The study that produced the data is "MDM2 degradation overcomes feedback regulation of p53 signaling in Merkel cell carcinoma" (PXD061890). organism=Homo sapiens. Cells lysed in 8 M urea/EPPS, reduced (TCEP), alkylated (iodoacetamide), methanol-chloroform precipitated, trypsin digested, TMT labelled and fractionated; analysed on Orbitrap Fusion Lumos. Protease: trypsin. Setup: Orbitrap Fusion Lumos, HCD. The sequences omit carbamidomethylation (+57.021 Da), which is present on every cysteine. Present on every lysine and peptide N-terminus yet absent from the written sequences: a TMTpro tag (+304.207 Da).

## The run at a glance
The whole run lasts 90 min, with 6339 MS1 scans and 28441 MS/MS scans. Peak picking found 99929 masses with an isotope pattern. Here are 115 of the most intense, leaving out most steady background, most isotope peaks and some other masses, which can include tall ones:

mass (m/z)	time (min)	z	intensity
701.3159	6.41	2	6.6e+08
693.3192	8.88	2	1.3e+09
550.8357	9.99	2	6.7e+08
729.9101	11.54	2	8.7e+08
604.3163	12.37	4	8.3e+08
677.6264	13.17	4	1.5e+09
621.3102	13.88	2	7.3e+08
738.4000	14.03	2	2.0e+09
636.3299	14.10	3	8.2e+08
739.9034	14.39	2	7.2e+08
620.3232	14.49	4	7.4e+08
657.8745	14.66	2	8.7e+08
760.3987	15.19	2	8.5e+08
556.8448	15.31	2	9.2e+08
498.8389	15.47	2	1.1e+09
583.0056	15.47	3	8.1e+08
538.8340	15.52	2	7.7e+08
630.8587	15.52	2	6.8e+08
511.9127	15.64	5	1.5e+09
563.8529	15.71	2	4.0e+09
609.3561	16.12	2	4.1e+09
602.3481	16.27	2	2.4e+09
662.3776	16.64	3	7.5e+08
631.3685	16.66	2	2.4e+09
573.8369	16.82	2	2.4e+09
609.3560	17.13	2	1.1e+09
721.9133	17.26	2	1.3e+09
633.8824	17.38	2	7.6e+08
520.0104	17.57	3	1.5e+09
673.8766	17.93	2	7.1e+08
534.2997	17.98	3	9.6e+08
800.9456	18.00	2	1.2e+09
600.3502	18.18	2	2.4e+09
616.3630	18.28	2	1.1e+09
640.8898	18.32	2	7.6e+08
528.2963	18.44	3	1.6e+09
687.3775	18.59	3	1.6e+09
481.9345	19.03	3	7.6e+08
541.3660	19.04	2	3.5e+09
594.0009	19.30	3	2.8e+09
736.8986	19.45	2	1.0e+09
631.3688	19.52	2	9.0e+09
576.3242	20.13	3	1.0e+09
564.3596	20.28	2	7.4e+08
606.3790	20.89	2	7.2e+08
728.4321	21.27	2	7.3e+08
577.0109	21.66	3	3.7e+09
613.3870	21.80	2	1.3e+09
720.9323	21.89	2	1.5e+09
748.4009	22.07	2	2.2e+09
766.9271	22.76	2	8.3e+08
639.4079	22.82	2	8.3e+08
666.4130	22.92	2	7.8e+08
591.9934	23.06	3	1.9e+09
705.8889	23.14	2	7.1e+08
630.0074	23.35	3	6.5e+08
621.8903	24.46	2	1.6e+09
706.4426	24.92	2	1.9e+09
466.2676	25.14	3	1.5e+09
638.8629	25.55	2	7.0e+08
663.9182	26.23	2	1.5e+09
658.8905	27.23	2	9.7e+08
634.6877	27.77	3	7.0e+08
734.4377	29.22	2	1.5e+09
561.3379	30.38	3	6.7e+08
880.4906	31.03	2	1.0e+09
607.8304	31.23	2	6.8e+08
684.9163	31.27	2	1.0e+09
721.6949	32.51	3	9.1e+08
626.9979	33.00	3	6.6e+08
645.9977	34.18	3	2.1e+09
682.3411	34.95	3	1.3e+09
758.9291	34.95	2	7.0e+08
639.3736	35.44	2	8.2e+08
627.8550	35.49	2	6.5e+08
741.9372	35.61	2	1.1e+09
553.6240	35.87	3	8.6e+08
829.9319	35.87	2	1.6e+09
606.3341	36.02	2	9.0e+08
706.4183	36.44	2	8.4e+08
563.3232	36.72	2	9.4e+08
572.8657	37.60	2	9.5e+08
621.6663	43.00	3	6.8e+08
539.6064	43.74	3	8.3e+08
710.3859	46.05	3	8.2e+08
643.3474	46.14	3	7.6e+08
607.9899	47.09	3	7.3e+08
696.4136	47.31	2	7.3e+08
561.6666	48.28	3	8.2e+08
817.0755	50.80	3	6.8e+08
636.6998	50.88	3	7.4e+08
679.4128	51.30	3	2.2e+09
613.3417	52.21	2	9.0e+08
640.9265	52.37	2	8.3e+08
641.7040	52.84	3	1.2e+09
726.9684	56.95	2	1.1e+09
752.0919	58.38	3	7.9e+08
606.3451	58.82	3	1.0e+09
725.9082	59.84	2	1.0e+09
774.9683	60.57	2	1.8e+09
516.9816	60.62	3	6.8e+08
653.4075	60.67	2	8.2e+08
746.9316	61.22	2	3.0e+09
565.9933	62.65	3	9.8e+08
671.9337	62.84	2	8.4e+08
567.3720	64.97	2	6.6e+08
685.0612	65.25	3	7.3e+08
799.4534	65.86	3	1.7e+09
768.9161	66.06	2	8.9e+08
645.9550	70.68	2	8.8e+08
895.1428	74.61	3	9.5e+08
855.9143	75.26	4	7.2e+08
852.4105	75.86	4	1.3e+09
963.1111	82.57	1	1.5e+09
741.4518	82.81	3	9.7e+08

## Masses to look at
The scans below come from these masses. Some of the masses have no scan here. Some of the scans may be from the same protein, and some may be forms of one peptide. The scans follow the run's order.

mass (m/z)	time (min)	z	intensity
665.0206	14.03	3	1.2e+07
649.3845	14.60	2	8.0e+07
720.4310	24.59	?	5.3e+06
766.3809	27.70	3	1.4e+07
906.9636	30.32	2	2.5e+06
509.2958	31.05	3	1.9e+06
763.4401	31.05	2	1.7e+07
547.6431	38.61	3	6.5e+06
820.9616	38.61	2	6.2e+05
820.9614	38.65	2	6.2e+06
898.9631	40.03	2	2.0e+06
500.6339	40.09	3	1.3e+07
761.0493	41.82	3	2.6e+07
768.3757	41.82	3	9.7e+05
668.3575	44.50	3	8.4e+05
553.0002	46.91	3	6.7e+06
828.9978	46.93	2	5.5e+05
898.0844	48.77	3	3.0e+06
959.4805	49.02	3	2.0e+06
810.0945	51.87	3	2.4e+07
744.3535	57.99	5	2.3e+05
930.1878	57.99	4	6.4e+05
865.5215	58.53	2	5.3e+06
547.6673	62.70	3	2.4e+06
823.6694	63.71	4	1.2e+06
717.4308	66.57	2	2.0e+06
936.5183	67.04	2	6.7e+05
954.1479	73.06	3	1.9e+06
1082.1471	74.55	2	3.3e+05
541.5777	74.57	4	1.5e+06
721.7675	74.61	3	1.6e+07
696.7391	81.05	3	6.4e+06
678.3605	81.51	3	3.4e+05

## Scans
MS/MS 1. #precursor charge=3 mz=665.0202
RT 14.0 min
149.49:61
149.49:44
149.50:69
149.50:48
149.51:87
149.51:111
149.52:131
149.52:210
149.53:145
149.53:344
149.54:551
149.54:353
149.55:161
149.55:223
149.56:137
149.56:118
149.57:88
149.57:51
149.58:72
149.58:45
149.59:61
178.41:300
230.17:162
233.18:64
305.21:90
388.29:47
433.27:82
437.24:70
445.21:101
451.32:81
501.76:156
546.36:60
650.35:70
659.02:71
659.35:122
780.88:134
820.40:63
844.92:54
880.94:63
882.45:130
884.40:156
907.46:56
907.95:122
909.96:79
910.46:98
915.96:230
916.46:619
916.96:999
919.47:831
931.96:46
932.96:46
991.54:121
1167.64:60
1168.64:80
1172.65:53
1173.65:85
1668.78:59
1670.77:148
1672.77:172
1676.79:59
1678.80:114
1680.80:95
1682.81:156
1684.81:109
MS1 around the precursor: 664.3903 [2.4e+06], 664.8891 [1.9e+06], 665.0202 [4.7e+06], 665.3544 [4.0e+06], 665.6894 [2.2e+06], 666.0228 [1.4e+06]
Candidate peptides: unassigned

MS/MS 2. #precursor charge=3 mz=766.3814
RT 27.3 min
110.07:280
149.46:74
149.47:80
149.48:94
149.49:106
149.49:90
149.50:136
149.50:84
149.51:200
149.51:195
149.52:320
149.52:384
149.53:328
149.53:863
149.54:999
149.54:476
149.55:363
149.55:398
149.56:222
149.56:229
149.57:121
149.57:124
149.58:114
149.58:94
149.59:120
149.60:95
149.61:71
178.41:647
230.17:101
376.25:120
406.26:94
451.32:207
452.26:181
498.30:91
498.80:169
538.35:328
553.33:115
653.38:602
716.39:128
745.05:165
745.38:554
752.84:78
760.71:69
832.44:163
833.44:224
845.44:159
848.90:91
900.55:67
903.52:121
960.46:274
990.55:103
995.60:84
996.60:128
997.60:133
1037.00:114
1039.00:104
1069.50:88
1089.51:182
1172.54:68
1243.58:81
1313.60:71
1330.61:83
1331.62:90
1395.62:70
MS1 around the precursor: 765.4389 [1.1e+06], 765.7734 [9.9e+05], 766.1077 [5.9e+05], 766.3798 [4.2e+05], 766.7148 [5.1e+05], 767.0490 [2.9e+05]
Candidate peptides:
  TFYEDEM[Oxidation]ASHLDSK, very strong, 99%
From: A-kinase anchor protein 8-like (AKAP8L, Q9ULX6)
Peaks accounted for: imm H = 110.07 | b1 = 406.26 | y1 = 451.32 | y5^2 = 452.26 | y2 = 538.35 | b2 = 553.33 | y3 = 653.38 | b3 = 716.39 | parent-CH4SO^3 = 745.05 | parent-NH3^3 = 760.71 | b4 = 845.44 | y5 = 903.52 | b5 = 960.46 | y6 = 990.55 | b6 = 1089.51 | b7-CH4SO = 1172.54 | b8-CH4SO = 1243.58 | b9-CH4SO = 1330.61 | b9-CH4SO M+1 = 1331.62

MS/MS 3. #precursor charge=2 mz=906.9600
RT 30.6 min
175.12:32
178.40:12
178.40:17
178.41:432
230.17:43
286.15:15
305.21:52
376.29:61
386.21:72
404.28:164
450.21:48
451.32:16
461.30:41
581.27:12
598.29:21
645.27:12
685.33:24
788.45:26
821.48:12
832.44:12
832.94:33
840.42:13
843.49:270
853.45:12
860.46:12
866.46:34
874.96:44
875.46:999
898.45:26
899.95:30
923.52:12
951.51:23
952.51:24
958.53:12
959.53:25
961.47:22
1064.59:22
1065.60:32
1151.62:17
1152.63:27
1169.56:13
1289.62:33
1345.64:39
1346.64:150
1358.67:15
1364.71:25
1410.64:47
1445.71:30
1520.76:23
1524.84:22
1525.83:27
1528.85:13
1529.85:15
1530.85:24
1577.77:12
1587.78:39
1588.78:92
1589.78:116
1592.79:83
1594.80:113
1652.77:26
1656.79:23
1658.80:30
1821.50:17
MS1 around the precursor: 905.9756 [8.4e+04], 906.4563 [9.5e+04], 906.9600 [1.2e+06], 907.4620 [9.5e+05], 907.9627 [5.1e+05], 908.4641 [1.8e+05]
Candidate peptides:
  VGPTEYLSPDM[Oxidation]QR, strong, 90%
From: Homeobox and leucine zipper protein Homez (HOMEZ, Q8IX15)
Peaks accounted for: y1 = 175.12 | y2-NH3 = 286.15 | cleaved tag = 305.21 | a1 = 376.29 | y3-CH4SO = 386.21 | b1 = 404.28 | y3 = 450.21 | b2 = 461.30 | y5-CH4SO = 598.29 | y5-NH3 = 645.27 | y6-CH4SO = 685.33 | b5 = 788.45 | parent-CH4SO^2 = 874.96 | a6 = 923.52 | b6 = 951.51 | b6 M+1 = 952.51 | y8-CH4SO = 961.47 | b7 = 1064.59 | b8 = 1151.62 | y12-CH4SO = 1345.64

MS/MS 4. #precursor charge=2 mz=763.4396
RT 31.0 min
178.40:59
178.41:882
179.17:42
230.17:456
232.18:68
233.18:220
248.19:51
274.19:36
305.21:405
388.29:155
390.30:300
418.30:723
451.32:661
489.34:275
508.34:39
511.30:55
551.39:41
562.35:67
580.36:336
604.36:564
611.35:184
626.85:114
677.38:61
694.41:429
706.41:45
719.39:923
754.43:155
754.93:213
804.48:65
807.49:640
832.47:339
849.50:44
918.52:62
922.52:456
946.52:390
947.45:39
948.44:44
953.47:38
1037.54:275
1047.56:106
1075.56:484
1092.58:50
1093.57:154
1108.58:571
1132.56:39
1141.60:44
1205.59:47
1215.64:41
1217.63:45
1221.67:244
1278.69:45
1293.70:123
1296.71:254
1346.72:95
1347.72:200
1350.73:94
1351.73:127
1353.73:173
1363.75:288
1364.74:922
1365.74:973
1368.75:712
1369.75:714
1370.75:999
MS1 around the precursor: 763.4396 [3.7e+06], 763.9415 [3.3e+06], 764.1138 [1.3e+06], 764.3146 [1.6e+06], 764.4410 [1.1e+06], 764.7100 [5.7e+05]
Candidate peptides:
  LADDLNEK, very strong, 99%
From: Myocardin-related transcription factor B (MRTFB, Q9ULH7) (or a close relative)
Peaks accounted for: cleaved tag = 305.21 | a1 = 390.30 | b1 = 418.30 | y1 = 451.32 | b2 = 489.34 | y2-H2O = 562.35 | y2 = 580.36 | b3 = 604.36 | y3-NH3 = 677.38 | y3 = 694.41 | b4 = 719.39 | parent-H2O^2 = 754.43 | parent-NH3^2 = 754.93 | a5 = 804.48 | y4 = 807.49 | b5 = 832.47 | a6 = 918.52 | y5 = 922.52 | b6 = 946.52 | y6 = 1037.54 | a7 = 1047.56 | b7 = 1075.56 | y7 = 1108.58

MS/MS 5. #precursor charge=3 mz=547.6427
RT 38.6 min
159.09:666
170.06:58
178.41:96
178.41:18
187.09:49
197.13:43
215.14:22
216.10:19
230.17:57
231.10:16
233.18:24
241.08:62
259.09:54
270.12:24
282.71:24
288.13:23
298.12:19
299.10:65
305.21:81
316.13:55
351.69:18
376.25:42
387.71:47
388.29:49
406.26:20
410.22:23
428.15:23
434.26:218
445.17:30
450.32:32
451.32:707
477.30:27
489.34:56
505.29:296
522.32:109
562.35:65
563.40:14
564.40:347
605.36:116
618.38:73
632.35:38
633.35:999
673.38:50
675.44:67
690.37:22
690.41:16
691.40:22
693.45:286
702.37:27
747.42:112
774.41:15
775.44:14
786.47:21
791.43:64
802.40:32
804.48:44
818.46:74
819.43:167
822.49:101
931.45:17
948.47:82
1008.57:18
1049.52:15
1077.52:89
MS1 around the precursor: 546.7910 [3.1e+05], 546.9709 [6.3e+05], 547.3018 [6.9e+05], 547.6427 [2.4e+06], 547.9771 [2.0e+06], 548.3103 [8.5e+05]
Candidate peptides:
  EAQWEELK, very strong, 99%
From: ELKS/Rab6-interacting/CAST family member 1 (ERC1, Q8IUD2)
Peaks accounted for: imm W = 159.09 | int(EE-CO) = 231.10 | int(EE-H2O) = 241.08 | int(EE) = 259.09 | y2^2 = 282.71 | int(WE-CO) = 288.13 | int(WE-H2O) = 298.12 | cleaved tag = 305.21 | int(WE) = 316.13 | a1 = 406.26 | b1 = 434.26 | int(WEE) = 445.17 | y1 = 451.32 | a2 = 477.30 | b2 = 505.29 | y2 = 564.40 | a3 = 605.36 | b3 = 633.35 | y3-H2O = 675.44 | y3 = 693.45 | a4 = 791.43 | b4-NH3 = 802.40 | y4-H2O = 804.48 | b4 = 819.43 | y4 = 822.49 | b5-NH3 = 931.45 | b5 = 948.47 | y5 = 1008.57 | a6 = 1049.52 | b6 = 1077.52

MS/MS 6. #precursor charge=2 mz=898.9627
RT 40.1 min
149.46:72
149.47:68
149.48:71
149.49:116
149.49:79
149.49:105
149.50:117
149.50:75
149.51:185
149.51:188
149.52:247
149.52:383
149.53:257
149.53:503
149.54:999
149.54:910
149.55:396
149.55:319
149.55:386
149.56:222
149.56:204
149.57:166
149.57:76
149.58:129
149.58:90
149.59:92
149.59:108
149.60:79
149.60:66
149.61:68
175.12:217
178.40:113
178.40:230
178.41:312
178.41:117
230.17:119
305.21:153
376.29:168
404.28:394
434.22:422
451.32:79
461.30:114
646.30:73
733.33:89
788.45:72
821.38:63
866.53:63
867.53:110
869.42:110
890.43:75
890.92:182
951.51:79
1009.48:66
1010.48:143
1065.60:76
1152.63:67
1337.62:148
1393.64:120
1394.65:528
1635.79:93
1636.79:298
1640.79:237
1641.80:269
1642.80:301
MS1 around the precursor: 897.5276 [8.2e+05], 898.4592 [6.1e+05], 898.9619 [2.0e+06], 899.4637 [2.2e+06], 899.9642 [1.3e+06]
Compared with scan 3, the neutral mass is about 15.99 Da lighter. The peaks in common include that scan's b1, b2, b5, b6 and y1. Moved by the same mass: scan 3's y3 to 434.22.
Candidate peptides:
  VGPTEYLSPDMQR, strong, 90%
From: Homeobox and leucine zipper protein Homez (HOMEZ, Q8IX15)
Peaks accounted for: y1 = 175.12 | cleaved tag = 305.21 | a1 = 376.29 | b1 = 404.28 | y3 = 434.22 | b2 = 461.30 | y5 = 646.30 | y6 = 733.33 | b5 = 788.45 | b6 = 951.51 | y8 = 1009.48 | y12 = 1393.64

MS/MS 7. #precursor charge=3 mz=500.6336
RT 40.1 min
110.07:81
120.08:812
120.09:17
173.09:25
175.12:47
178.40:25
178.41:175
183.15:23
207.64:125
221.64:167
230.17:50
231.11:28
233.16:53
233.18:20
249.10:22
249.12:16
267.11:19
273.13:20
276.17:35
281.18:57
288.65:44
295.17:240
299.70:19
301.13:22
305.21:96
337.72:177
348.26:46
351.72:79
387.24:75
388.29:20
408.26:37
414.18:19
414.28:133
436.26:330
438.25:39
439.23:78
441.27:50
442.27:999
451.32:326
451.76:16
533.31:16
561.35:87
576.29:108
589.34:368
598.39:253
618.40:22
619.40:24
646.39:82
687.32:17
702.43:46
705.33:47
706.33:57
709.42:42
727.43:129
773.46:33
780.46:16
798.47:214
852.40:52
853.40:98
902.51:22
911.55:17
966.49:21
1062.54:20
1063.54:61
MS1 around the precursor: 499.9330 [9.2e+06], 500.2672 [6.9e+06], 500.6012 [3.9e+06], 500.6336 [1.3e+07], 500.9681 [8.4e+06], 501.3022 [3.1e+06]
Candidate peptides:
  LFHAEFK, moderate, 70%
  LFAHEFK, very weak, 5%
Fragments explained for the leading candidate: imm H = 110.07 | imm F = 120.08 | y2^2 = 299.70 | cleaved tag = 305.21 | b3^2 = 351.72 | b4^2 = 387.24 | y1 = 451.32 | b5^2 = 451.76 | y2 = 598.39 | b3 = 702.43 | y3-H2O = 709.42 | y3 = 727.43 | b4 = 773.46 | y4-H2O = 780.46 | y4 = 798.47 | b5 = 902.51
Probably mixed in: MPLFEHYTR, charge 3, m/z 499.93; its peaks: y1 = 175.12 | y2 = 276.17 | y3 = 439.23 | b2 = 533.31 | y4 = 576.29 | b3 = 646.39 | y5 = 705.33 | y6 = 852.40 | y8 = 1062.54

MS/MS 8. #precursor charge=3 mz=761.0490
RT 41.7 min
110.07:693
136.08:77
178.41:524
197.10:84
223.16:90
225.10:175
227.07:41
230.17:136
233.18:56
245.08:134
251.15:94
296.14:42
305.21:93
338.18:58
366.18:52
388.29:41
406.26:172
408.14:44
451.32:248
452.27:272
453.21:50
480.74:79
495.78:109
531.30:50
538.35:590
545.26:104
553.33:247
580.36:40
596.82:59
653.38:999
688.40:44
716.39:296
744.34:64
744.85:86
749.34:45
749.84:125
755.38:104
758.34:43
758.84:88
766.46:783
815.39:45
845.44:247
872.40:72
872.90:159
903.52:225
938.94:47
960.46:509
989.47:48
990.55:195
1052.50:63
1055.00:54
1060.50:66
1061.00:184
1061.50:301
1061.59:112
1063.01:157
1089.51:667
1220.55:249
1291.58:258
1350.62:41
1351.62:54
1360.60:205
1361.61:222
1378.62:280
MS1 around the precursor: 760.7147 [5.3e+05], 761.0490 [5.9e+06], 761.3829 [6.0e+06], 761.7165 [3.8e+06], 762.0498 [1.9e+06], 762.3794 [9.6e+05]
Compared with scan 2, this peptide measures about 16.00 Da lighter. The peaks in common include scan 2's b5, b6, y1, y2, y3, y5, y5^2 and y6.
Candidate peptides:
  TFYEDEMASHLDSK, very strong, 99%
From: A-kinase anchor protein 8-like (AKAP8L, Q9ULX6)
Peaks accounted for: imm H = 110.07 | imm Y = 136.08 | int(SH-CO) = 197.10 | int(HL-CO) = 223.16 | int(SH) = 225.10 | int(ED-H2O) = 227.07 | int(ED) = 245.08 | int(HL) = 251.15 | int(ASH) = 296.14 | cleaved tag = 305.21 | int(SHL) = 338.18 | int(HLD) = 366.18 | b1 = 406.26 | int(YED) = 408.14 | y1 = 451.32 | y5^2 = 452.27 | int(SHLD) = 453.21 | y6^2 = 495.78 | y7^2 = 531.30 | y2 = 538.35 | b2 = 553.33 | y8^2 = 596.82 | y3 = 653.38 | a3 = 688.40 | b3 = 716.39 | b10-H2O^2 = 749.34 | parent-NH3^3 = 755.38 | b10^2 = 758.34 | y4 = 766.46 | b4 = 845.44 | b12^2 = 872.40 | y5 = 903.52 | b5 = 960.46 | y6 = 990.55 | y7 = 1061.59 | b6 = 1089.51 | b7 = 1220.55 | b8 = 1291.58 | a9 = 1350.62 | a9 M+1 = 1351.62 | b9-H2O = 1360.60 | b9-H2O M+1 = 1361.61 | b9 = 1378.62

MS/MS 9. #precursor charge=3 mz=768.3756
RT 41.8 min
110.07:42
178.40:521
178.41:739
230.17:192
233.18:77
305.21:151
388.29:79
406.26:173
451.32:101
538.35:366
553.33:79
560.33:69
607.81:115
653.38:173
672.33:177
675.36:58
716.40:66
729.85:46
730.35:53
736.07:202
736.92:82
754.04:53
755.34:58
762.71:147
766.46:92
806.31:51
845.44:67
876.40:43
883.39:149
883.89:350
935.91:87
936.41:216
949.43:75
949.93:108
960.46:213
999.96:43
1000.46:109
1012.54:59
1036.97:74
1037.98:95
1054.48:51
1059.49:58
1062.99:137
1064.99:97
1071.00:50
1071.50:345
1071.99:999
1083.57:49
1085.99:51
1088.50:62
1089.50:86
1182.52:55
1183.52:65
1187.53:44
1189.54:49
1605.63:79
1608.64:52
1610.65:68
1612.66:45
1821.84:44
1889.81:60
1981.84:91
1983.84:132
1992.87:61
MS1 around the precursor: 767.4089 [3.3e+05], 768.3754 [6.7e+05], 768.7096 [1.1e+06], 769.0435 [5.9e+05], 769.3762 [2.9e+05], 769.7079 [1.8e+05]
Compared with scan 8, this peptide measures about 21.98 Da heavier. The peaks in common include that scan's b1, b2, b3, b4, b5, b6, y1 and y2. Shifted by that mass, divided by the ion's charge: that scan's b12^2 to 883.39, y3 to 675.36, y6 to 1012.54, y7 to 1083.57, y8^2 to 607.81.
Candidate peptides:
  TFYEDEMASHLDSK with a sodium ion in place of a proton (+21.982 Da) (unlocalised), strong, 90%
From: A-kinase anchor protein 8-like (AKAP8L, Q9ULX6)
Peaks accounted for: imm H = 110.07 | cleaved tag = 305.21 | b1 = 406.26 | y1 = 451.32 | y2 = 538.35 | b2 = 553.33 | y8^2 = 607.81 | y9^2 = 672.33 | y3 = 675.36 | b3 = 716.40 | y10^2 = 729.85 | y10^2 M+1 = 730.35 | parent-NH3^3 = 762.71 | b4 = 845.44 | b12^2 = 883.39 | y13^2 = 949.43 | y13^2 M+1 = 949.93 | b5 = 960.46 | y6 = 1012.54 | b6-H2O = 1071.50 | y7 = 1083.57 | b6 = 1089.50

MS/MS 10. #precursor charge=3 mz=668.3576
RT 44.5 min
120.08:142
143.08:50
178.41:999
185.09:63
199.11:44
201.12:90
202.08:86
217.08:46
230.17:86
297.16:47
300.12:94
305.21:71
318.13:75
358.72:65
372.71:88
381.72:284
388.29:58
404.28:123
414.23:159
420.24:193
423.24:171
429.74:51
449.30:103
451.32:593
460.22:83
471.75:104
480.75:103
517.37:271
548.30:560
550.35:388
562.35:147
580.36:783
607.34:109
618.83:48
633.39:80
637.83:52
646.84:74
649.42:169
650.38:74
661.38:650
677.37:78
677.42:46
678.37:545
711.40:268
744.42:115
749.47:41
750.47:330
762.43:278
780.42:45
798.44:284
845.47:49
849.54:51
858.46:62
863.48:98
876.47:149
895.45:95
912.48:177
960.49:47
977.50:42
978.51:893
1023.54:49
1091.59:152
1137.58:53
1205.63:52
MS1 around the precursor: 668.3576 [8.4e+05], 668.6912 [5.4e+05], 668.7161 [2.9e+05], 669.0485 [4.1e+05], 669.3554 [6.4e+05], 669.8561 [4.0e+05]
Candidate peptides:
  DQLTTDLNSMEK, very strong, 99%
From: Transforming acidic coiled-coil-containing protein 3 (TACC3, Q9Y6A5)
Peaks accounted for: int(NS) = 202.08 | int(TD) = 217.08 | int(TTD-H2O) = 300.12 | cleaved tag = 305.21 | int(TTD) = 318.13 | b1 = 420.24 | y1 = 451.32 | b2 = 548.30 | y2-H2O = 562.35 | y2 = 580.36 | a3 = 633.39 | b3 = 661.38 | y3 = 711.40 | b4-H2O = 744.42 | b4 = 762.43 | y4-H2O = 780.42 | y4 = 798.44 | b5-H2O = 845.47 | b5 = 863.48 | y5-NH3 = 895.45 | y5 = 912.48 | b6-H2O = 960.49 | b6 = 978.51 | b7 = 1091.59 | b8 = 1205.63

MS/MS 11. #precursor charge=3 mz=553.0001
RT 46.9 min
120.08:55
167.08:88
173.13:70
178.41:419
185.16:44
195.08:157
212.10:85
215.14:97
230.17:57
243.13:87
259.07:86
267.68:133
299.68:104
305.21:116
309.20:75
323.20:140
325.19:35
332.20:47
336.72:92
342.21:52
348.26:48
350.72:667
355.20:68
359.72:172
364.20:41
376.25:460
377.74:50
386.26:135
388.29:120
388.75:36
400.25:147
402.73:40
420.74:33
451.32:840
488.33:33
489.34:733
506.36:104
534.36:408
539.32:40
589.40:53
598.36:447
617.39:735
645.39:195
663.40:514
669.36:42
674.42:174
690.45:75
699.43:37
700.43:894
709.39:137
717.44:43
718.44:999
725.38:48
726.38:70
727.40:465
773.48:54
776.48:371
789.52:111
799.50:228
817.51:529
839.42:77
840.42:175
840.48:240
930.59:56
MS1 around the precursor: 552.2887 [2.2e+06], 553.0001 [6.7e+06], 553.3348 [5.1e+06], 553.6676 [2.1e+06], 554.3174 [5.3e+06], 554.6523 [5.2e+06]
Candidate peptides:
  ALQTVIEM[Oxidation]K, very strong, 99%
From: ELKS/Rab6-interacting/CAST family member 1 (ERC1, Q8IUD2) (or a close relative)
Peaks accounted for: int(IE-CO) = 215.14 | int(IE) = 243.13 | y2-CH4SO^2 = 267.68 | y2^2 = 299.68 | cleaved tag = 305.21 | y3-CH4SO^2 = 332.20 | a1 = 348.26 | y3-H2O^2 = 355.20 | y3^2 = 364.20 | b1 = 376.25 | y4-CH4SO^2 = 388.75 | y4^2 = 420.74 | y1 = 451.32 | b2 = 489.34 | y2-CH4SO = 534.36 | a3 = 589.40 | y2 = 598.36 | b3 = 617.39 | y3-CH4SO = 663.40 | a4 = 690.45 | b4-H2O = 700.43 | y3-H2O = 709.39 | b4 = 718.44 | y3 = 727.40 | y4-CH4SO = 776.48 | a5 = 789.52 | b5-H2O = 799.50 | b5 = 817.51 | y4 = 840.48 | b6 = 930.59

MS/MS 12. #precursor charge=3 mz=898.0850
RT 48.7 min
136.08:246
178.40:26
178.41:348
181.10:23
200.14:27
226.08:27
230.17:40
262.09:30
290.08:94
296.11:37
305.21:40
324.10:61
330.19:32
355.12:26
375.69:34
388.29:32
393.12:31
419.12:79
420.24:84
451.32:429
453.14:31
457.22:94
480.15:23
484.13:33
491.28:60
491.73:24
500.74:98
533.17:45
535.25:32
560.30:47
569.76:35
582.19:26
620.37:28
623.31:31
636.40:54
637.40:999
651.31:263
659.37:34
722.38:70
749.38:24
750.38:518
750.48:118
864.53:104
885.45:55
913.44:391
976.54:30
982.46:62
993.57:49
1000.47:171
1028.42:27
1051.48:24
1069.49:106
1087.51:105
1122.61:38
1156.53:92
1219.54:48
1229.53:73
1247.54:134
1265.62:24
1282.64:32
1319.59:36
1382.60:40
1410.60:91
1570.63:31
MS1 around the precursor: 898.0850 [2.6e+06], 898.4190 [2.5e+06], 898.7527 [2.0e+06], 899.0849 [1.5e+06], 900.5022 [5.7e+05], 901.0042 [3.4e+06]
Candidate peptides:
  DACVYSSCYCEENIWK, very strong, 99%
From: Protein N-terminal glutamine amidohydrolase (NTAQ1, Q96HA8)
Peaks accounted for: imm Y = 136.08 | int(CE-CO) = 262.09 | int(CE) = 290.08 | int(CY-CO) = 296.11 | cleaved tag = 305.21 | int(CY) = 324.10 | int(CEE) = 419.12 | b1 = 420.24 | y1 = 451.32 | int(YCE) = 453.14 | int(CYC) = 484.13 | b2 = 491.28 | int(CEEN) = 533.17 | int(YCEE) = 582.19 | y2-NH3 = 620.37 | a3 = 623.31 | y2 = 637.40 | b3 = 651.31 | a4 = 722.38 | b4 = 750.38 | y3 = 750.48 | y4 = 864.53 | a5 = 885.45 | b5 = 913.44 | y5-NH3 = 976.54 | b6-H2O = 982.46 | y5 = 993.57 | b6 = 1000.47 | b7-H2O = 1069.49 | b7 = 1087.51 | y6 = 1122.61 | a8 = 1219.54 | b8-H2O = 1229.53 | b8 = 1247.54 | y7-NH3 = 1265.62 | y7 = 1282.64 | a9 = 1382.60 | b9 = 1410.60 | b10 = 1570.63

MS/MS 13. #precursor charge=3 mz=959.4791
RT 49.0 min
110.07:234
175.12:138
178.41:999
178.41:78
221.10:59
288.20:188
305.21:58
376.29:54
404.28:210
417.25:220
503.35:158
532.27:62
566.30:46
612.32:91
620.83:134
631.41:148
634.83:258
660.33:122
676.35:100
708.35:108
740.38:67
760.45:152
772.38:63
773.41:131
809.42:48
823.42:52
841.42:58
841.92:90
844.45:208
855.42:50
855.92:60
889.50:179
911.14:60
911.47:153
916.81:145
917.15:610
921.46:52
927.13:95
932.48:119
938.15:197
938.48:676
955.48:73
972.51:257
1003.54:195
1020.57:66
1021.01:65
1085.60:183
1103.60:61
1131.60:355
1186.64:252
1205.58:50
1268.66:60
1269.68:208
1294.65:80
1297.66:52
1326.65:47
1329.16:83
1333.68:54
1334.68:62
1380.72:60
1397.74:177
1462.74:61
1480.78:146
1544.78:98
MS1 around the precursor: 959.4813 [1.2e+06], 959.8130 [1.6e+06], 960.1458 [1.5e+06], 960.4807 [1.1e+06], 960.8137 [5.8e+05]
Candidate peptides:
  VVQEENQHM[Oxidation]QM[Oxidation]TIQALQDELR, very strong, 99%
From: ELKS/Rab6-interacting/CAST family member 1 (ERC1, Q8IUD2)
Peaks accounted for: imm H = 110.07 | y1 = 175.12 | y2 = 288.20 | cleaved tag = 305.21 | a1 = 376.29 | b1 = 404.28 | y3 = 417.25 | b2 = 503.35 | y4 = 532.27 | b3 = 631.41 | b8^2 = 634.83 | y5 = 660.33 | b9^2 = 708.35 | b4 = 760.45 | b10^2 = 772.38 | y6 = 773.41 | y7 = 844.45 | b5 = 889.50 | parent-CH4SO^3 = 938.15 | y8-NH3 = 955.48 | y8 = 972.51 | b6 = 1003.54 | y9 = 1085.60 | a7 = 1103.60 | b7 = 1131.60 | y10 = 1186.64 | b8 = 1268.66 | y11-CH4SO = 1269.68 | y11 = 1333.68 | y11 M+1 = 1334.68 | y12-CH4SO = 1397.74 | y13-CH4SO = 1544.78

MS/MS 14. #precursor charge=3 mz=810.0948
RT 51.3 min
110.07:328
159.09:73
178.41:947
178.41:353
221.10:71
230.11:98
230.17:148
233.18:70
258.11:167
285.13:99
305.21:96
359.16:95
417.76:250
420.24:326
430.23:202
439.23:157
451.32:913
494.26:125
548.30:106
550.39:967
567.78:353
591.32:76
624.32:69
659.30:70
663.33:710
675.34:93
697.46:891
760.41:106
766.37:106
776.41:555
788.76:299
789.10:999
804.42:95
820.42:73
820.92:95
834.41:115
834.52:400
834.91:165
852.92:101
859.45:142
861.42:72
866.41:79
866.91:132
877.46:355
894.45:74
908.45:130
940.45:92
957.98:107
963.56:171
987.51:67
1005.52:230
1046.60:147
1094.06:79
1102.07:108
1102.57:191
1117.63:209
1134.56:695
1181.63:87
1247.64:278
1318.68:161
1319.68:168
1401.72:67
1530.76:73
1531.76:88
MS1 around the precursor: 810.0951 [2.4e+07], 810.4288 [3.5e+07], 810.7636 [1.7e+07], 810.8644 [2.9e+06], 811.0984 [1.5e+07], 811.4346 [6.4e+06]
Candidate peptides:
  DQDLTQEIAM[Oxidation]EHFVK, very strong, 99%
From: A-kinase anchor protein 8-like (AKAP8L, Q9ULX6)
Peaks accounted for: imm H = 110.07 | int(TQ) = 230.11 | int(QE) = 258.11 | int(HF) = 285.13 | cleaved tag = 305.21 | int(TQE) = 359.16 | y4^2 = 417.76 | b1 = 420.24 | y1 = 451.32 | b2 = 548.30 | y2 = 550.39 | y7^2 = 591.32 | b3 = 663.33 | y3 = 697.46 | b4 = 776.41 | parent-CH4SO^3 = 788.76 | parent-NH3^3 = 804.42 | y4 = 834.52 | b5-H2O = 859.45 | b12^2 = 866.41 | b12^2 M+1 = 866.91 | b5 = 877.46 | y5 = 963.56 | b6-H2O = 987.51 | b6 = 1005.52 | y6-CH4SO = 1046.60 | y7-CH4SO = 1117.63 | b7 = 1134.56 | y7 = 1181.63 | b8 = 1247.64 | b9 = 1318.68 | b9 M+1 = 1319.68 | b10-CH4SO = 1401.72 | b11-CH4SO = 1530.76 | b11-CH4SO M+1 = 1531.76

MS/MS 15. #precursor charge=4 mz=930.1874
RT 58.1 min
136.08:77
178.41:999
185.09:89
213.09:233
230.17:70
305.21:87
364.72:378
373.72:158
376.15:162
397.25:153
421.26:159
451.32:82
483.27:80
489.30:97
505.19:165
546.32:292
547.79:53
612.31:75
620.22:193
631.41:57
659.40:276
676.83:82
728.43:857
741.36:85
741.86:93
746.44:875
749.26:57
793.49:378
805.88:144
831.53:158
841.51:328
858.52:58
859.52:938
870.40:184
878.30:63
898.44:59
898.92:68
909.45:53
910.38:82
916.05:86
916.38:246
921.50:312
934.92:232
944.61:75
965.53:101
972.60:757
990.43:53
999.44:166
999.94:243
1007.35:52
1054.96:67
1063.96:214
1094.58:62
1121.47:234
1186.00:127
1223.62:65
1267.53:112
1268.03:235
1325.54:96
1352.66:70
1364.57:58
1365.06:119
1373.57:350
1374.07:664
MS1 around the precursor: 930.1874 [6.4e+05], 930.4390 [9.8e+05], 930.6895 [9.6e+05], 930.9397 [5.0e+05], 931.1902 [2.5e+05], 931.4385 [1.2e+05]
Candidate peptides:
  PSGLSLLPDYEDEEEEEEEEEGDGERK, very strong, 99%
From: Zinc finger protein 830 (ZNF830, Q96NB3)
Peaks accounted for: imm Y = 136.08 | int(PD-CO) = 185.09 | int(PD) = 213.09 | cleaved tag = 305.21 | int(PDY) = 376.15 | y4^2 = 397.25 | y1 = 451.32 | y6^2 = 483.27 | b2 = 489.30 | int(PDYE) = 505.19 | b3 = 546.32 | y7^2 = 547.79 | y8^2 = 612.31 | int(PDYED) = 620.22 | a4 = 631.41 | b4 = 659.40 | y9^2 = 676.83 | b5-H2O = 728.43 | y10^2 = 741.36 | y10^2 M+1 = 741.86 | b5 = 746.44 | int(PDYEDE) = 749.26 | y4 = 793.49 | y11^2 = 805.88 | a6 = 831.53 | b6-H2O = 841.51 | b6 = 859.52 | y12^2 = 870.40 | y20^3 = 916.05 | y20^3 M+1 = 916.38 | y13^2 = 934.92 | a7 = 944.61 | y6 = 965.53 | b7 = 972.60 | y14-H2O^2 = 990.43 | y14^2 = 999.44 | y14^2 M+1 = 999.94 | y15-H2O^2 = 1054.96 | y15^2 = 1063.96 | y7 = 1094.58 | y16^2 = 1121.47 | y17^2 = 1186.00 | y8 = 1223.62 | y18^2 = 1267.53 | y18^2 M+1 = 1268.03 | y9 = 1352.66 | y20-H2O^2 = 1364.57 | y20-NH3^2 = 1365.06 | y20^2 = 1373.57 | y20^2 M+1 = 1374.07

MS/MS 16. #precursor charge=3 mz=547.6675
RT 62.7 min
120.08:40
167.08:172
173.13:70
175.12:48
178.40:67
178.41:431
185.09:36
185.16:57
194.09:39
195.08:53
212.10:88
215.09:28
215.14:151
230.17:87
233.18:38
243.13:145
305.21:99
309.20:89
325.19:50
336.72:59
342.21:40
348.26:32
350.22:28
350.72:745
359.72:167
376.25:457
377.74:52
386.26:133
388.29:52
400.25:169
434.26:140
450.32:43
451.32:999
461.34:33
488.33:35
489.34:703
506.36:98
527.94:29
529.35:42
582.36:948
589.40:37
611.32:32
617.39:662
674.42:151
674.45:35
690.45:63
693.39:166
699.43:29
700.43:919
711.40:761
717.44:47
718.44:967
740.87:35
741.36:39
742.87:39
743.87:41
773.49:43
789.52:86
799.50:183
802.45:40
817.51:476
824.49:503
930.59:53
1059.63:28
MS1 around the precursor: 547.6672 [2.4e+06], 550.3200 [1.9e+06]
Compared with scan 11, the neutral mass is about 16.00 Da lighter. The peaks in common include scan 11's b1, b2, b3, b4, b5, b6 and y1. Moved by the same mass: scan 11's y2 to 582.36, y3 to 711.40, y4 to 824.49.
Candidate peptides:
  ALQTVIEMK, very strong, 99%
From: ELKS/Rab6-interacting/CAST family member 1 (ERC1, Q8IUD2) (or a close relative)
Peaks accounted for: int(IE-CO) = 215.14 | int(IE) = 243.13 | cleaved tag = 305.21 | y6^3 = 342.21 | a1 = 348.26 | b1 = 376.25 | y1 = 451.32 | a2 = 461.34 | b2 = 489.34 | y2 = 582.36 | a3 = 589.40 | b3 = 617.39 | a4 = 690.45 | y3-H2O = 693.39 | b4-H2O = 700.43 | y3 = 711.40 | b4 = 718.44 | a5 = 789.52 | b5-H2O = 799.50 | b5 = 817.51 | y4 = 824.49 | b6 = 930.59 | b7 = 1059.63

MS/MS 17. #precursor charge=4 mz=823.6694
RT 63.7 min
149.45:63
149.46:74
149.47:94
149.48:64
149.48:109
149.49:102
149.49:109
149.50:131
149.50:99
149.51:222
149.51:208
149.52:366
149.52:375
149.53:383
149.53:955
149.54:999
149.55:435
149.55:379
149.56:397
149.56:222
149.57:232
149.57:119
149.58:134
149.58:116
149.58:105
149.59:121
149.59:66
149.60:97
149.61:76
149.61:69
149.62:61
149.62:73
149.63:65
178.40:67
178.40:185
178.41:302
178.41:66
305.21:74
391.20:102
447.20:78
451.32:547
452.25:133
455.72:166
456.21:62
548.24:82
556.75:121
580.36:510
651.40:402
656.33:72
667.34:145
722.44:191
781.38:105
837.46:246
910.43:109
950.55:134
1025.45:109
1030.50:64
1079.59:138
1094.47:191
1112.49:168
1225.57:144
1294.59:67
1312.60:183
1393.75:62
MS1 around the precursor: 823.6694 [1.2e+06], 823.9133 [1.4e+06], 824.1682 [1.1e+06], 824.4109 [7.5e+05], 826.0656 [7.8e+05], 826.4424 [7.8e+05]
Candidate peptides:
  M[Oxidation]TNNEDSLSPTSSTLSNLELDAAEK, very strong, 99%
From: Myocardin-related transcription factor B (MRTFB, Q9ULH7)
Peaks accounted for: cleaved tag = 305.21 | y1 = 451.32 | b1 = 452.25 | y2 = 580.36 | y3 = 651.40 | b3 = 667.34 | y4 = 722.44 | b4 = 781.38 | y5 = 837.46 | b5 = 910.43 | y6 = 950.55 | b6 = 1025.45 | y7 = 1079.59 | b7-H2O = 1094.47 | b7 = 1112.49 | b8 = 1225.57 | b9-H2O = 1294.59 | b9 = 1312.60 | y10 = 1393.75

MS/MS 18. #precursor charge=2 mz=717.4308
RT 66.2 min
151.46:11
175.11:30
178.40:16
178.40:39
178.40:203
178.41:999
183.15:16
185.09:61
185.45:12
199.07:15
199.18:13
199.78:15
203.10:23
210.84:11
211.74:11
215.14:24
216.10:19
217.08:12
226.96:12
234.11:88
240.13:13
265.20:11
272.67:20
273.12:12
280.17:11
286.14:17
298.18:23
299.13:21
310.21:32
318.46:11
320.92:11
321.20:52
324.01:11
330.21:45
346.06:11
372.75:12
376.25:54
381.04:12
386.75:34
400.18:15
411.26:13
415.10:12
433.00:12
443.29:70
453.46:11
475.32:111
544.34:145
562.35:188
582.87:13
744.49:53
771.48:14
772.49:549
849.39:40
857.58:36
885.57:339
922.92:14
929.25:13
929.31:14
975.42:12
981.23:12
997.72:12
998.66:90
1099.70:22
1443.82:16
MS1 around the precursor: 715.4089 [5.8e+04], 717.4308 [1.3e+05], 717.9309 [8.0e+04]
Candidate peptides:
  AVSPLLLTTTN, very strong, 99%
From: Interferon-induced, double-stranded RNA-activated protein kinase (EIF2AK2, P19525)
Peaks accounted for: int(TT-CO) = 175.11 | int(SP) = 185.09 | int(TT) = 203.10 | int(LT) = 215.14 | y2-H2O = 216.10 | y2-NH3 = 217.08 | y2 = 234.11 | int(SPL-H2O) = 280.17 | int(SPL) = 298.18 | b1 = 376.25 | int(SPLL) = 411.26 | b2 = 475.32 | b3-H2O = 544.34 | b3 = 562.35 | a5 = 744.49 | b5 = 772.49 | a6 = 857.58 | b6 = 885.57 | b7 = 998.66 | b8 = 1099.70

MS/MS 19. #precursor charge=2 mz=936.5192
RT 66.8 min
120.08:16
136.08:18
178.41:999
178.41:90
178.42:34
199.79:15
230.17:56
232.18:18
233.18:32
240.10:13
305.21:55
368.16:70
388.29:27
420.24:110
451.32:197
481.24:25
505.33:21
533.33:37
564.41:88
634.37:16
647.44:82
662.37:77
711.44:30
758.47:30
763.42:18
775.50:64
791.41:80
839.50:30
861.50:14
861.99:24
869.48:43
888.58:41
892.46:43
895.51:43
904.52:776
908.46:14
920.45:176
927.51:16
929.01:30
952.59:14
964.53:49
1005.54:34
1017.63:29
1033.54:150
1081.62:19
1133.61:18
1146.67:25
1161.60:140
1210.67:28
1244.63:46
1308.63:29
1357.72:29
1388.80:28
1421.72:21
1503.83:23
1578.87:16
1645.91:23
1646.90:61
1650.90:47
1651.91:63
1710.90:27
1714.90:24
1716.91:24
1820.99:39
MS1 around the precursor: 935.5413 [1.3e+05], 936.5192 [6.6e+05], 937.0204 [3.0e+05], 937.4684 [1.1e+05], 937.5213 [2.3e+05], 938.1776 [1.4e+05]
Candidate peptides:
  DLEEEIQM[Oxidation]LK, very strong, 99%
From: ELKS/Rab6-interacting/CAST family member 1 (ERC1, Q8IUD2)
Peaks accounted for: cleaved tag = 305.21 | b1 = 420.24 | y1 = 451.32 | a2 = 505.33 | b2 = 533.33 | y2 = 564.41 | a3 = 634.37 | y3-CH4SO = 647.44 | b3 = 662.37 | y3 = 711.44 | a4 = 763.42 | y4-CH4SO = 775.50 | b4 = 791.41 | y4 = 839.50 | y5-CH4SO = 888.58 | a5 = 892.46 | parent-CH4SO^2 = 904.52 | b5 = 920.45 | parent-H2O^2 = 927.51 | y5 = 952.59 | a6 = 1005.54 | y6-CH4SO = 1017.63 | b6 = 1033.54 | y6 = 1081.62 | a7 = 1133.61 | y7-CH4SO = 1146.67 | b7 = 1161.60 | y7 = 1210.67 | b8-CH4SO = 1244.63 | b8 = 1308.63 | b9-CH4SO = 1357.72 | y9-CH4SO = 1388.80 | b9 = 1421.72

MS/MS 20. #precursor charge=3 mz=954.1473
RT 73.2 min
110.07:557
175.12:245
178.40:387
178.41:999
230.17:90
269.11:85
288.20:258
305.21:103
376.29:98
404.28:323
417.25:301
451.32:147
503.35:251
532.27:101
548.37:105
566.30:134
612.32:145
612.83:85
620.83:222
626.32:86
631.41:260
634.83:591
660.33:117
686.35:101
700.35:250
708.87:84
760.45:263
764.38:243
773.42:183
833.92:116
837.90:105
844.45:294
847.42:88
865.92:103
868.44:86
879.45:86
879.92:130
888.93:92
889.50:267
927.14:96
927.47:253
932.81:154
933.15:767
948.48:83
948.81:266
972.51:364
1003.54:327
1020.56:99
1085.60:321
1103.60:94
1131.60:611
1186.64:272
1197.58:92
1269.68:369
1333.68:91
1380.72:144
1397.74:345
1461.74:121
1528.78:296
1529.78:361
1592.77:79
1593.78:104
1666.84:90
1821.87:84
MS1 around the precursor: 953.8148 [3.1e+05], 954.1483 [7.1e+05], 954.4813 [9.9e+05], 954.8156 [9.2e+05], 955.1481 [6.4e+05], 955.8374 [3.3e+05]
Against scan 13, the neutral mass is about 16.00 Da lighter. The peaks in common include scan 13's y4, y5, y6, y7, y8, y9, y10 and y11. Moved by the same mass, divided by the ion's charge: that scan's b9^2 to 700.35, b10^2 to 764.38.
Candidate peptides:
  VVQEENQHMQM[Oxidation]TIQALQDELR, very strong, 99%
From: ELKS/Rab6-interacting/CAST family member 1 (ERC1, Q8IUD2)
Peaks accounted for: imm H = 110.07 | y1 = 175.12 | int(HM) = 269.11 | y2 = 288.20 | cleaved tag = 305.21 | a1 = 376.29 | b1 = 404.28 | y3 = 417.25 | b2 = 503.35 | y4 = 532.27 | b8-NH3^2 = 626.32 | b3 = 631.41 | b8^2 = 634.83 | y5 = 660.33 | b9^2 = 700.35 | b4 = 760.45 | b10^2 = 764.38 | y6 = 773.42 | b11^2 = 837.90 | y7 = 844.45 | b5 = 889.50 | parent-CH4SO^3 = 932.81 | parent-NH3^3 = 948.48 | parent-NH3^3 M+1 = 948.81 | y8 = 972.51 | b6 = 1003.54 | y9 = 1085.60 | a7 = 1103.60 | b7 = 1131.60 | y10 = 1186.64 | y11-CH4SO = 1269.68 | y11 = 1333.68 | y12-CH4SO = 1397.74 | y12 = 1461.74 | y13-CH4SO = 1528.78 | y13-CH4SO M+1 = 1529.78 | y13 = 1592.77 | y13 M+1 = 1593.78

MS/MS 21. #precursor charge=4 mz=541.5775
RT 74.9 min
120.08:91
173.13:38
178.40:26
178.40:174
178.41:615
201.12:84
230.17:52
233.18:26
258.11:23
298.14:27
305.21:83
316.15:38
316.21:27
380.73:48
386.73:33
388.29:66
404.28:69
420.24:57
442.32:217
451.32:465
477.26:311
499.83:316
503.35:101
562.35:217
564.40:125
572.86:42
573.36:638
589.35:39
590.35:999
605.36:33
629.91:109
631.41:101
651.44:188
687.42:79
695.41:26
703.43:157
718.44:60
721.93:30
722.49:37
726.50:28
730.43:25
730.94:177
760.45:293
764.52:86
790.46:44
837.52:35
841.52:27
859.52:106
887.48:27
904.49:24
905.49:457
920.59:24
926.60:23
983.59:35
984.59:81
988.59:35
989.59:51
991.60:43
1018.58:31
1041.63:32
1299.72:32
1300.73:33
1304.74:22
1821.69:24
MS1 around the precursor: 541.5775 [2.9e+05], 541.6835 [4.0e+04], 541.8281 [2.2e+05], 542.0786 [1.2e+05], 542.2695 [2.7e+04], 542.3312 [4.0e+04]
Candidate peptides:
  DGIISDIFDKK, very strong, 99%
From: Interferon-induced, double-stranded RNA-activated protein kinase (EIF2AK2, P19525)
Peaks accounted for: imm F = 120.08 | int(IS-CO) = 173.13 | int(IS) = 201.12 | int(ISD-H2O) = 298.14 | cleaved tag = 305.21 | int(ISD) = 316.15 | b1 = 420.24 | y2^2 = 442.32 | y1 = 451.32 | b2 = 477.26 | y3^2 = 499.83 | a3 = 562.35 | y4^2 = 573.36 | b3 = 590.35 | y5^2 = 629.91 | y6^2 = 687.42 | int(FDK) = 695.41 | b4 = 703.43 | y7-H2O^2 = 721.93 | y7^2 = 730.94 | b5 = 790.46 | b6-H2O = 887.48 | b6 = 905.49 | b7 = 1018.58

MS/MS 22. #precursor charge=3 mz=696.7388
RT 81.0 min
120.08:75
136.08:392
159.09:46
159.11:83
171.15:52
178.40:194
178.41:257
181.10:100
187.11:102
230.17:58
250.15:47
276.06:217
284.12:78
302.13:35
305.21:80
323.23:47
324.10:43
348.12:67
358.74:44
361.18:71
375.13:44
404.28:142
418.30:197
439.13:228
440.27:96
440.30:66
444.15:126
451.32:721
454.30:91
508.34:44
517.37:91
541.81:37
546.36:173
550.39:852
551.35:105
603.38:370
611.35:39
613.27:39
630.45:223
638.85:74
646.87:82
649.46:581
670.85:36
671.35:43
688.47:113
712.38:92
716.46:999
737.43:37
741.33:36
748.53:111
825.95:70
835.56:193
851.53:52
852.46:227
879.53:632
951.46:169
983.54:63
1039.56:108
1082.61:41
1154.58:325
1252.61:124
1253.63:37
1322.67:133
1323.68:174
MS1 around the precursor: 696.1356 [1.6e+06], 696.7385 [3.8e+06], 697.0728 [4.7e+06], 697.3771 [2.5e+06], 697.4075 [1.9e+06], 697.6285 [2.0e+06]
Candidate peptides:
  LQGLYCDVSVVVK, very strong, 99%
From: Nucleus accumbens-associated protein 1 (NACC1, Q96RE7)
Peaks accounted for: imm Y = 136.08 | int(VS-CO) = 159.11 | int(VS) = 187.11 | int(CD) = 276.06 | int(DVS-H2O) = 284.12 | int(DVS) = 302.13 | cleaved tag = 305.21 | int(YC) = 324.10 | int(CDV) = 375.13 | b1 = 418.30 | int(YCD) = 439.13 | y1 = 451.32 | b2 = 546.36 | y2 = 550.39 | b3 = 603.38 | y3 = 649.46 | a4 = 688.47 | b4 = 716.46 | y4 = 748.53 | y5 = 835.56 | a5 = 851.53 | b5 = 879.53 | b6 = 1039.56 | b7 = 1154.58 | b9-H2O = 1322.67 | b9-H2O M+1 = 1323.68

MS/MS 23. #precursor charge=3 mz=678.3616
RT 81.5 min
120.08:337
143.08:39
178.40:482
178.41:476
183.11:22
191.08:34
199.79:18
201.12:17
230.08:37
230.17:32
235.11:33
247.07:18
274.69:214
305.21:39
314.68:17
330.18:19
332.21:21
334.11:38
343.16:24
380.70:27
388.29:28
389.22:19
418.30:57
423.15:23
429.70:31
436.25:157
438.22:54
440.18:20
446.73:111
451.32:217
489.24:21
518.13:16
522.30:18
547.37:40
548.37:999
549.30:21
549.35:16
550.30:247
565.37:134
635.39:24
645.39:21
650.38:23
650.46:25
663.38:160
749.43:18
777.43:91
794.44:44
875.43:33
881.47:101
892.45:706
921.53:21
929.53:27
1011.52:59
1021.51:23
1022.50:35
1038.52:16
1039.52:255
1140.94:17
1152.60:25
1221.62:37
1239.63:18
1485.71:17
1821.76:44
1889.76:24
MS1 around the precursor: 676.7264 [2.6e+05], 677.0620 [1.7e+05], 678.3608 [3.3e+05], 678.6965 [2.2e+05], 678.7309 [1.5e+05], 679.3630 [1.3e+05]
Candidate peptides:
  MNLNDFISMDPK, very strong, 99%
From: Protein N-terminal glutamine amidohydrolase (NTAQ1, Q96HA8)
Peaks accounted for: imm F = 120.08 | int(IS-H2O) = 183.11 | int(IS) = 201.12 | int(ND) = 230.08 | int(MD) = 247.07 | y2^2 = 274.69 | cleaved tag = 305.21 | y3^2 = 332.21 | int(SMD) = 334.11 | int(LND) = 343.16 | b1 = 436.25 | y1 = 451.32 | a2 = 522.30 | y2 = 548.37 | b2 = 550.30 | a3 = 635.39 | y3-H2O = 645.39 | b3 = 663.38 | a4 = 749.43 | b4 = 777.43 | y4 = 794.44 | b5-NH3 = 875.43 | y5 = 881.47 | b5 = 892.45 | a6 = 1011.52 | b6-H2O = 1021.51 | b6-NH3 = 1022.50 | b6 = 1039.52 | b7 = 1152.60 | b8-H2O = 1221.62 | b8 = 1239.63 | b10 = 1485.71

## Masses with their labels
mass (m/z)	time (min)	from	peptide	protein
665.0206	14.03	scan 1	unlabelled	-
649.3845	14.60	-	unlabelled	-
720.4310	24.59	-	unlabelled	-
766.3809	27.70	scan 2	TFYEDEM[Oxidation]ASHLDSK	AKAP8L
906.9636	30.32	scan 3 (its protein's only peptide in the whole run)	VGPTEYLSPDM[Oxidation]QR	HOMEZ (rests on one peptide)
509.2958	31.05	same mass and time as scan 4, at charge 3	LADDLNEK	MRTFB (or a close relative)
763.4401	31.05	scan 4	LADDLNEK	MRTFB (or a close relative)
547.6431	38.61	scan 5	EAQWEELK	ERC1
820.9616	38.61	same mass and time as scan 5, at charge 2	EAQWEELK	ERC1
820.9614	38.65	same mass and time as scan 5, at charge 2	EAQWEELK	ERC1
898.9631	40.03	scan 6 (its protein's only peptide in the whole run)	VGPTEYLSPDMQR	HOMEZ (rests on one peptide)
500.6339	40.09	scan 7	LFHAEFK (uncertain)	-
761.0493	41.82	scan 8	TFYEDEMASHLDSK	AKAP8L
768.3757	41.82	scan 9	TFYEDEMASHLDSK + a sodium ion in place of a proton (+21.982 Da) (site open)	AKAP8L
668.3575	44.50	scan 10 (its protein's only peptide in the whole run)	DQLTTDLNSMEK	TACC3 (rests on one peptide)
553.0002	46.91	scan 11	ALQTVIEM[Oxidation]K	ERC1 (or a close relative)
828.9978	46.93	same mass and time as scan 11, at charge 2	ALQTVIEM[Oxidation]K	ERC1 (or a close relative)
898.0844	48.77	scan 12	DACVYSSCYCEENIWK	NTAQ1
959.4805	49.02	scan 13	VVQEENQHM[Oxidation]QM[Oxidation]TIQALQDELR	ERC1
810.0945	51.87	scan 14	DQDLTQEIAM[Oxidation]EHFVK	AKAP8L
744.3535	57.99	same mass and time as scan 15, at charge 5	PSGLSLLPDYEDEEEEEEEEEGDGERK	ZNF830
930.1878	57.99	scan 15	PSGLSLLPDYEDEEEEEEEEEGDGERK	ZNF830
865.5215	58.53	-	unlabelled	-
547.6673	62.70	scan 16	ALQTVIEMK	ERC1 (or a close relative)
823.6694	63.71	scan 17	M[Oxidation]TNNEDSLSPTSSTLSNLELDAAEK	MRTFB
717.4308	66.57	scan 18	AVSPLLLTTTN	EIF2AK2
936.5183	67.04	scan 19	DLEEEIQM[Oxidation]LK	ERC1
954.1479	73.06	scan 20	VVQEENQHMQM[Oxidation]TIQALQDELR	ERC1
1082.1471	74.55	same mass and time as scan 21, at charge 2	DGIISDIFDKK	EIF2AK2
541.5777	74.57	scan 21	DGIISDIFDKK	EIF2AK2
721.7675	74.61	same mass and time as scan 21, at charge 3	DGIISDIFDKK	EIF2AK2
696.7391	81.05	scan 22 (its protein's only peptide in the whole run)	LQGLYCDVSVVVK	NACC1 (rests on one peptide)
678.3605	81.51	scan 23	MNLNDFISMDPK	NTAQ1

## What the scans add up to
- Scans 2, 8, 9 and 14: 2 peptides of A-kinase anchor protein 8-like (AKAP8L, Q9ULX6). These scans cover residues 398-411 and 463-477 of its 646 residues.
- Scans 4 and 17: 2 peptides of Myocardin-related transcription factor B (MRTFB, Q9ULH7). These scans cover residues 126-133 and 535-559 of its 1088 residues. 1 of the peptides could also come from a close relative.
- Scans 5, 11, 13, 16, 19 and 20: 4 peptides of ELKS/Rab6-interacting/CAST family member 1 (ERC1, Q8IUD2). These scans cover residues 217-237, 379-387, 400-409 and 451-458 of its 1116 residues. 1 of the peptides could also come from a close relative.
- Scans 12 and 23: 2 peptides of Protein N-terminal glutamine amidohydrolase (NTAQ1, Q96HA8). These scans cover residues 19-34 and 173-184 of its 205 residues.
- Scans 18 and 21: 2 peptides of Interferon-induced, double-stranded RNA-activated protein kinase (EIF2AK2, P19525). These scans cover residues 81-91 and 500-510 of its 551 residues.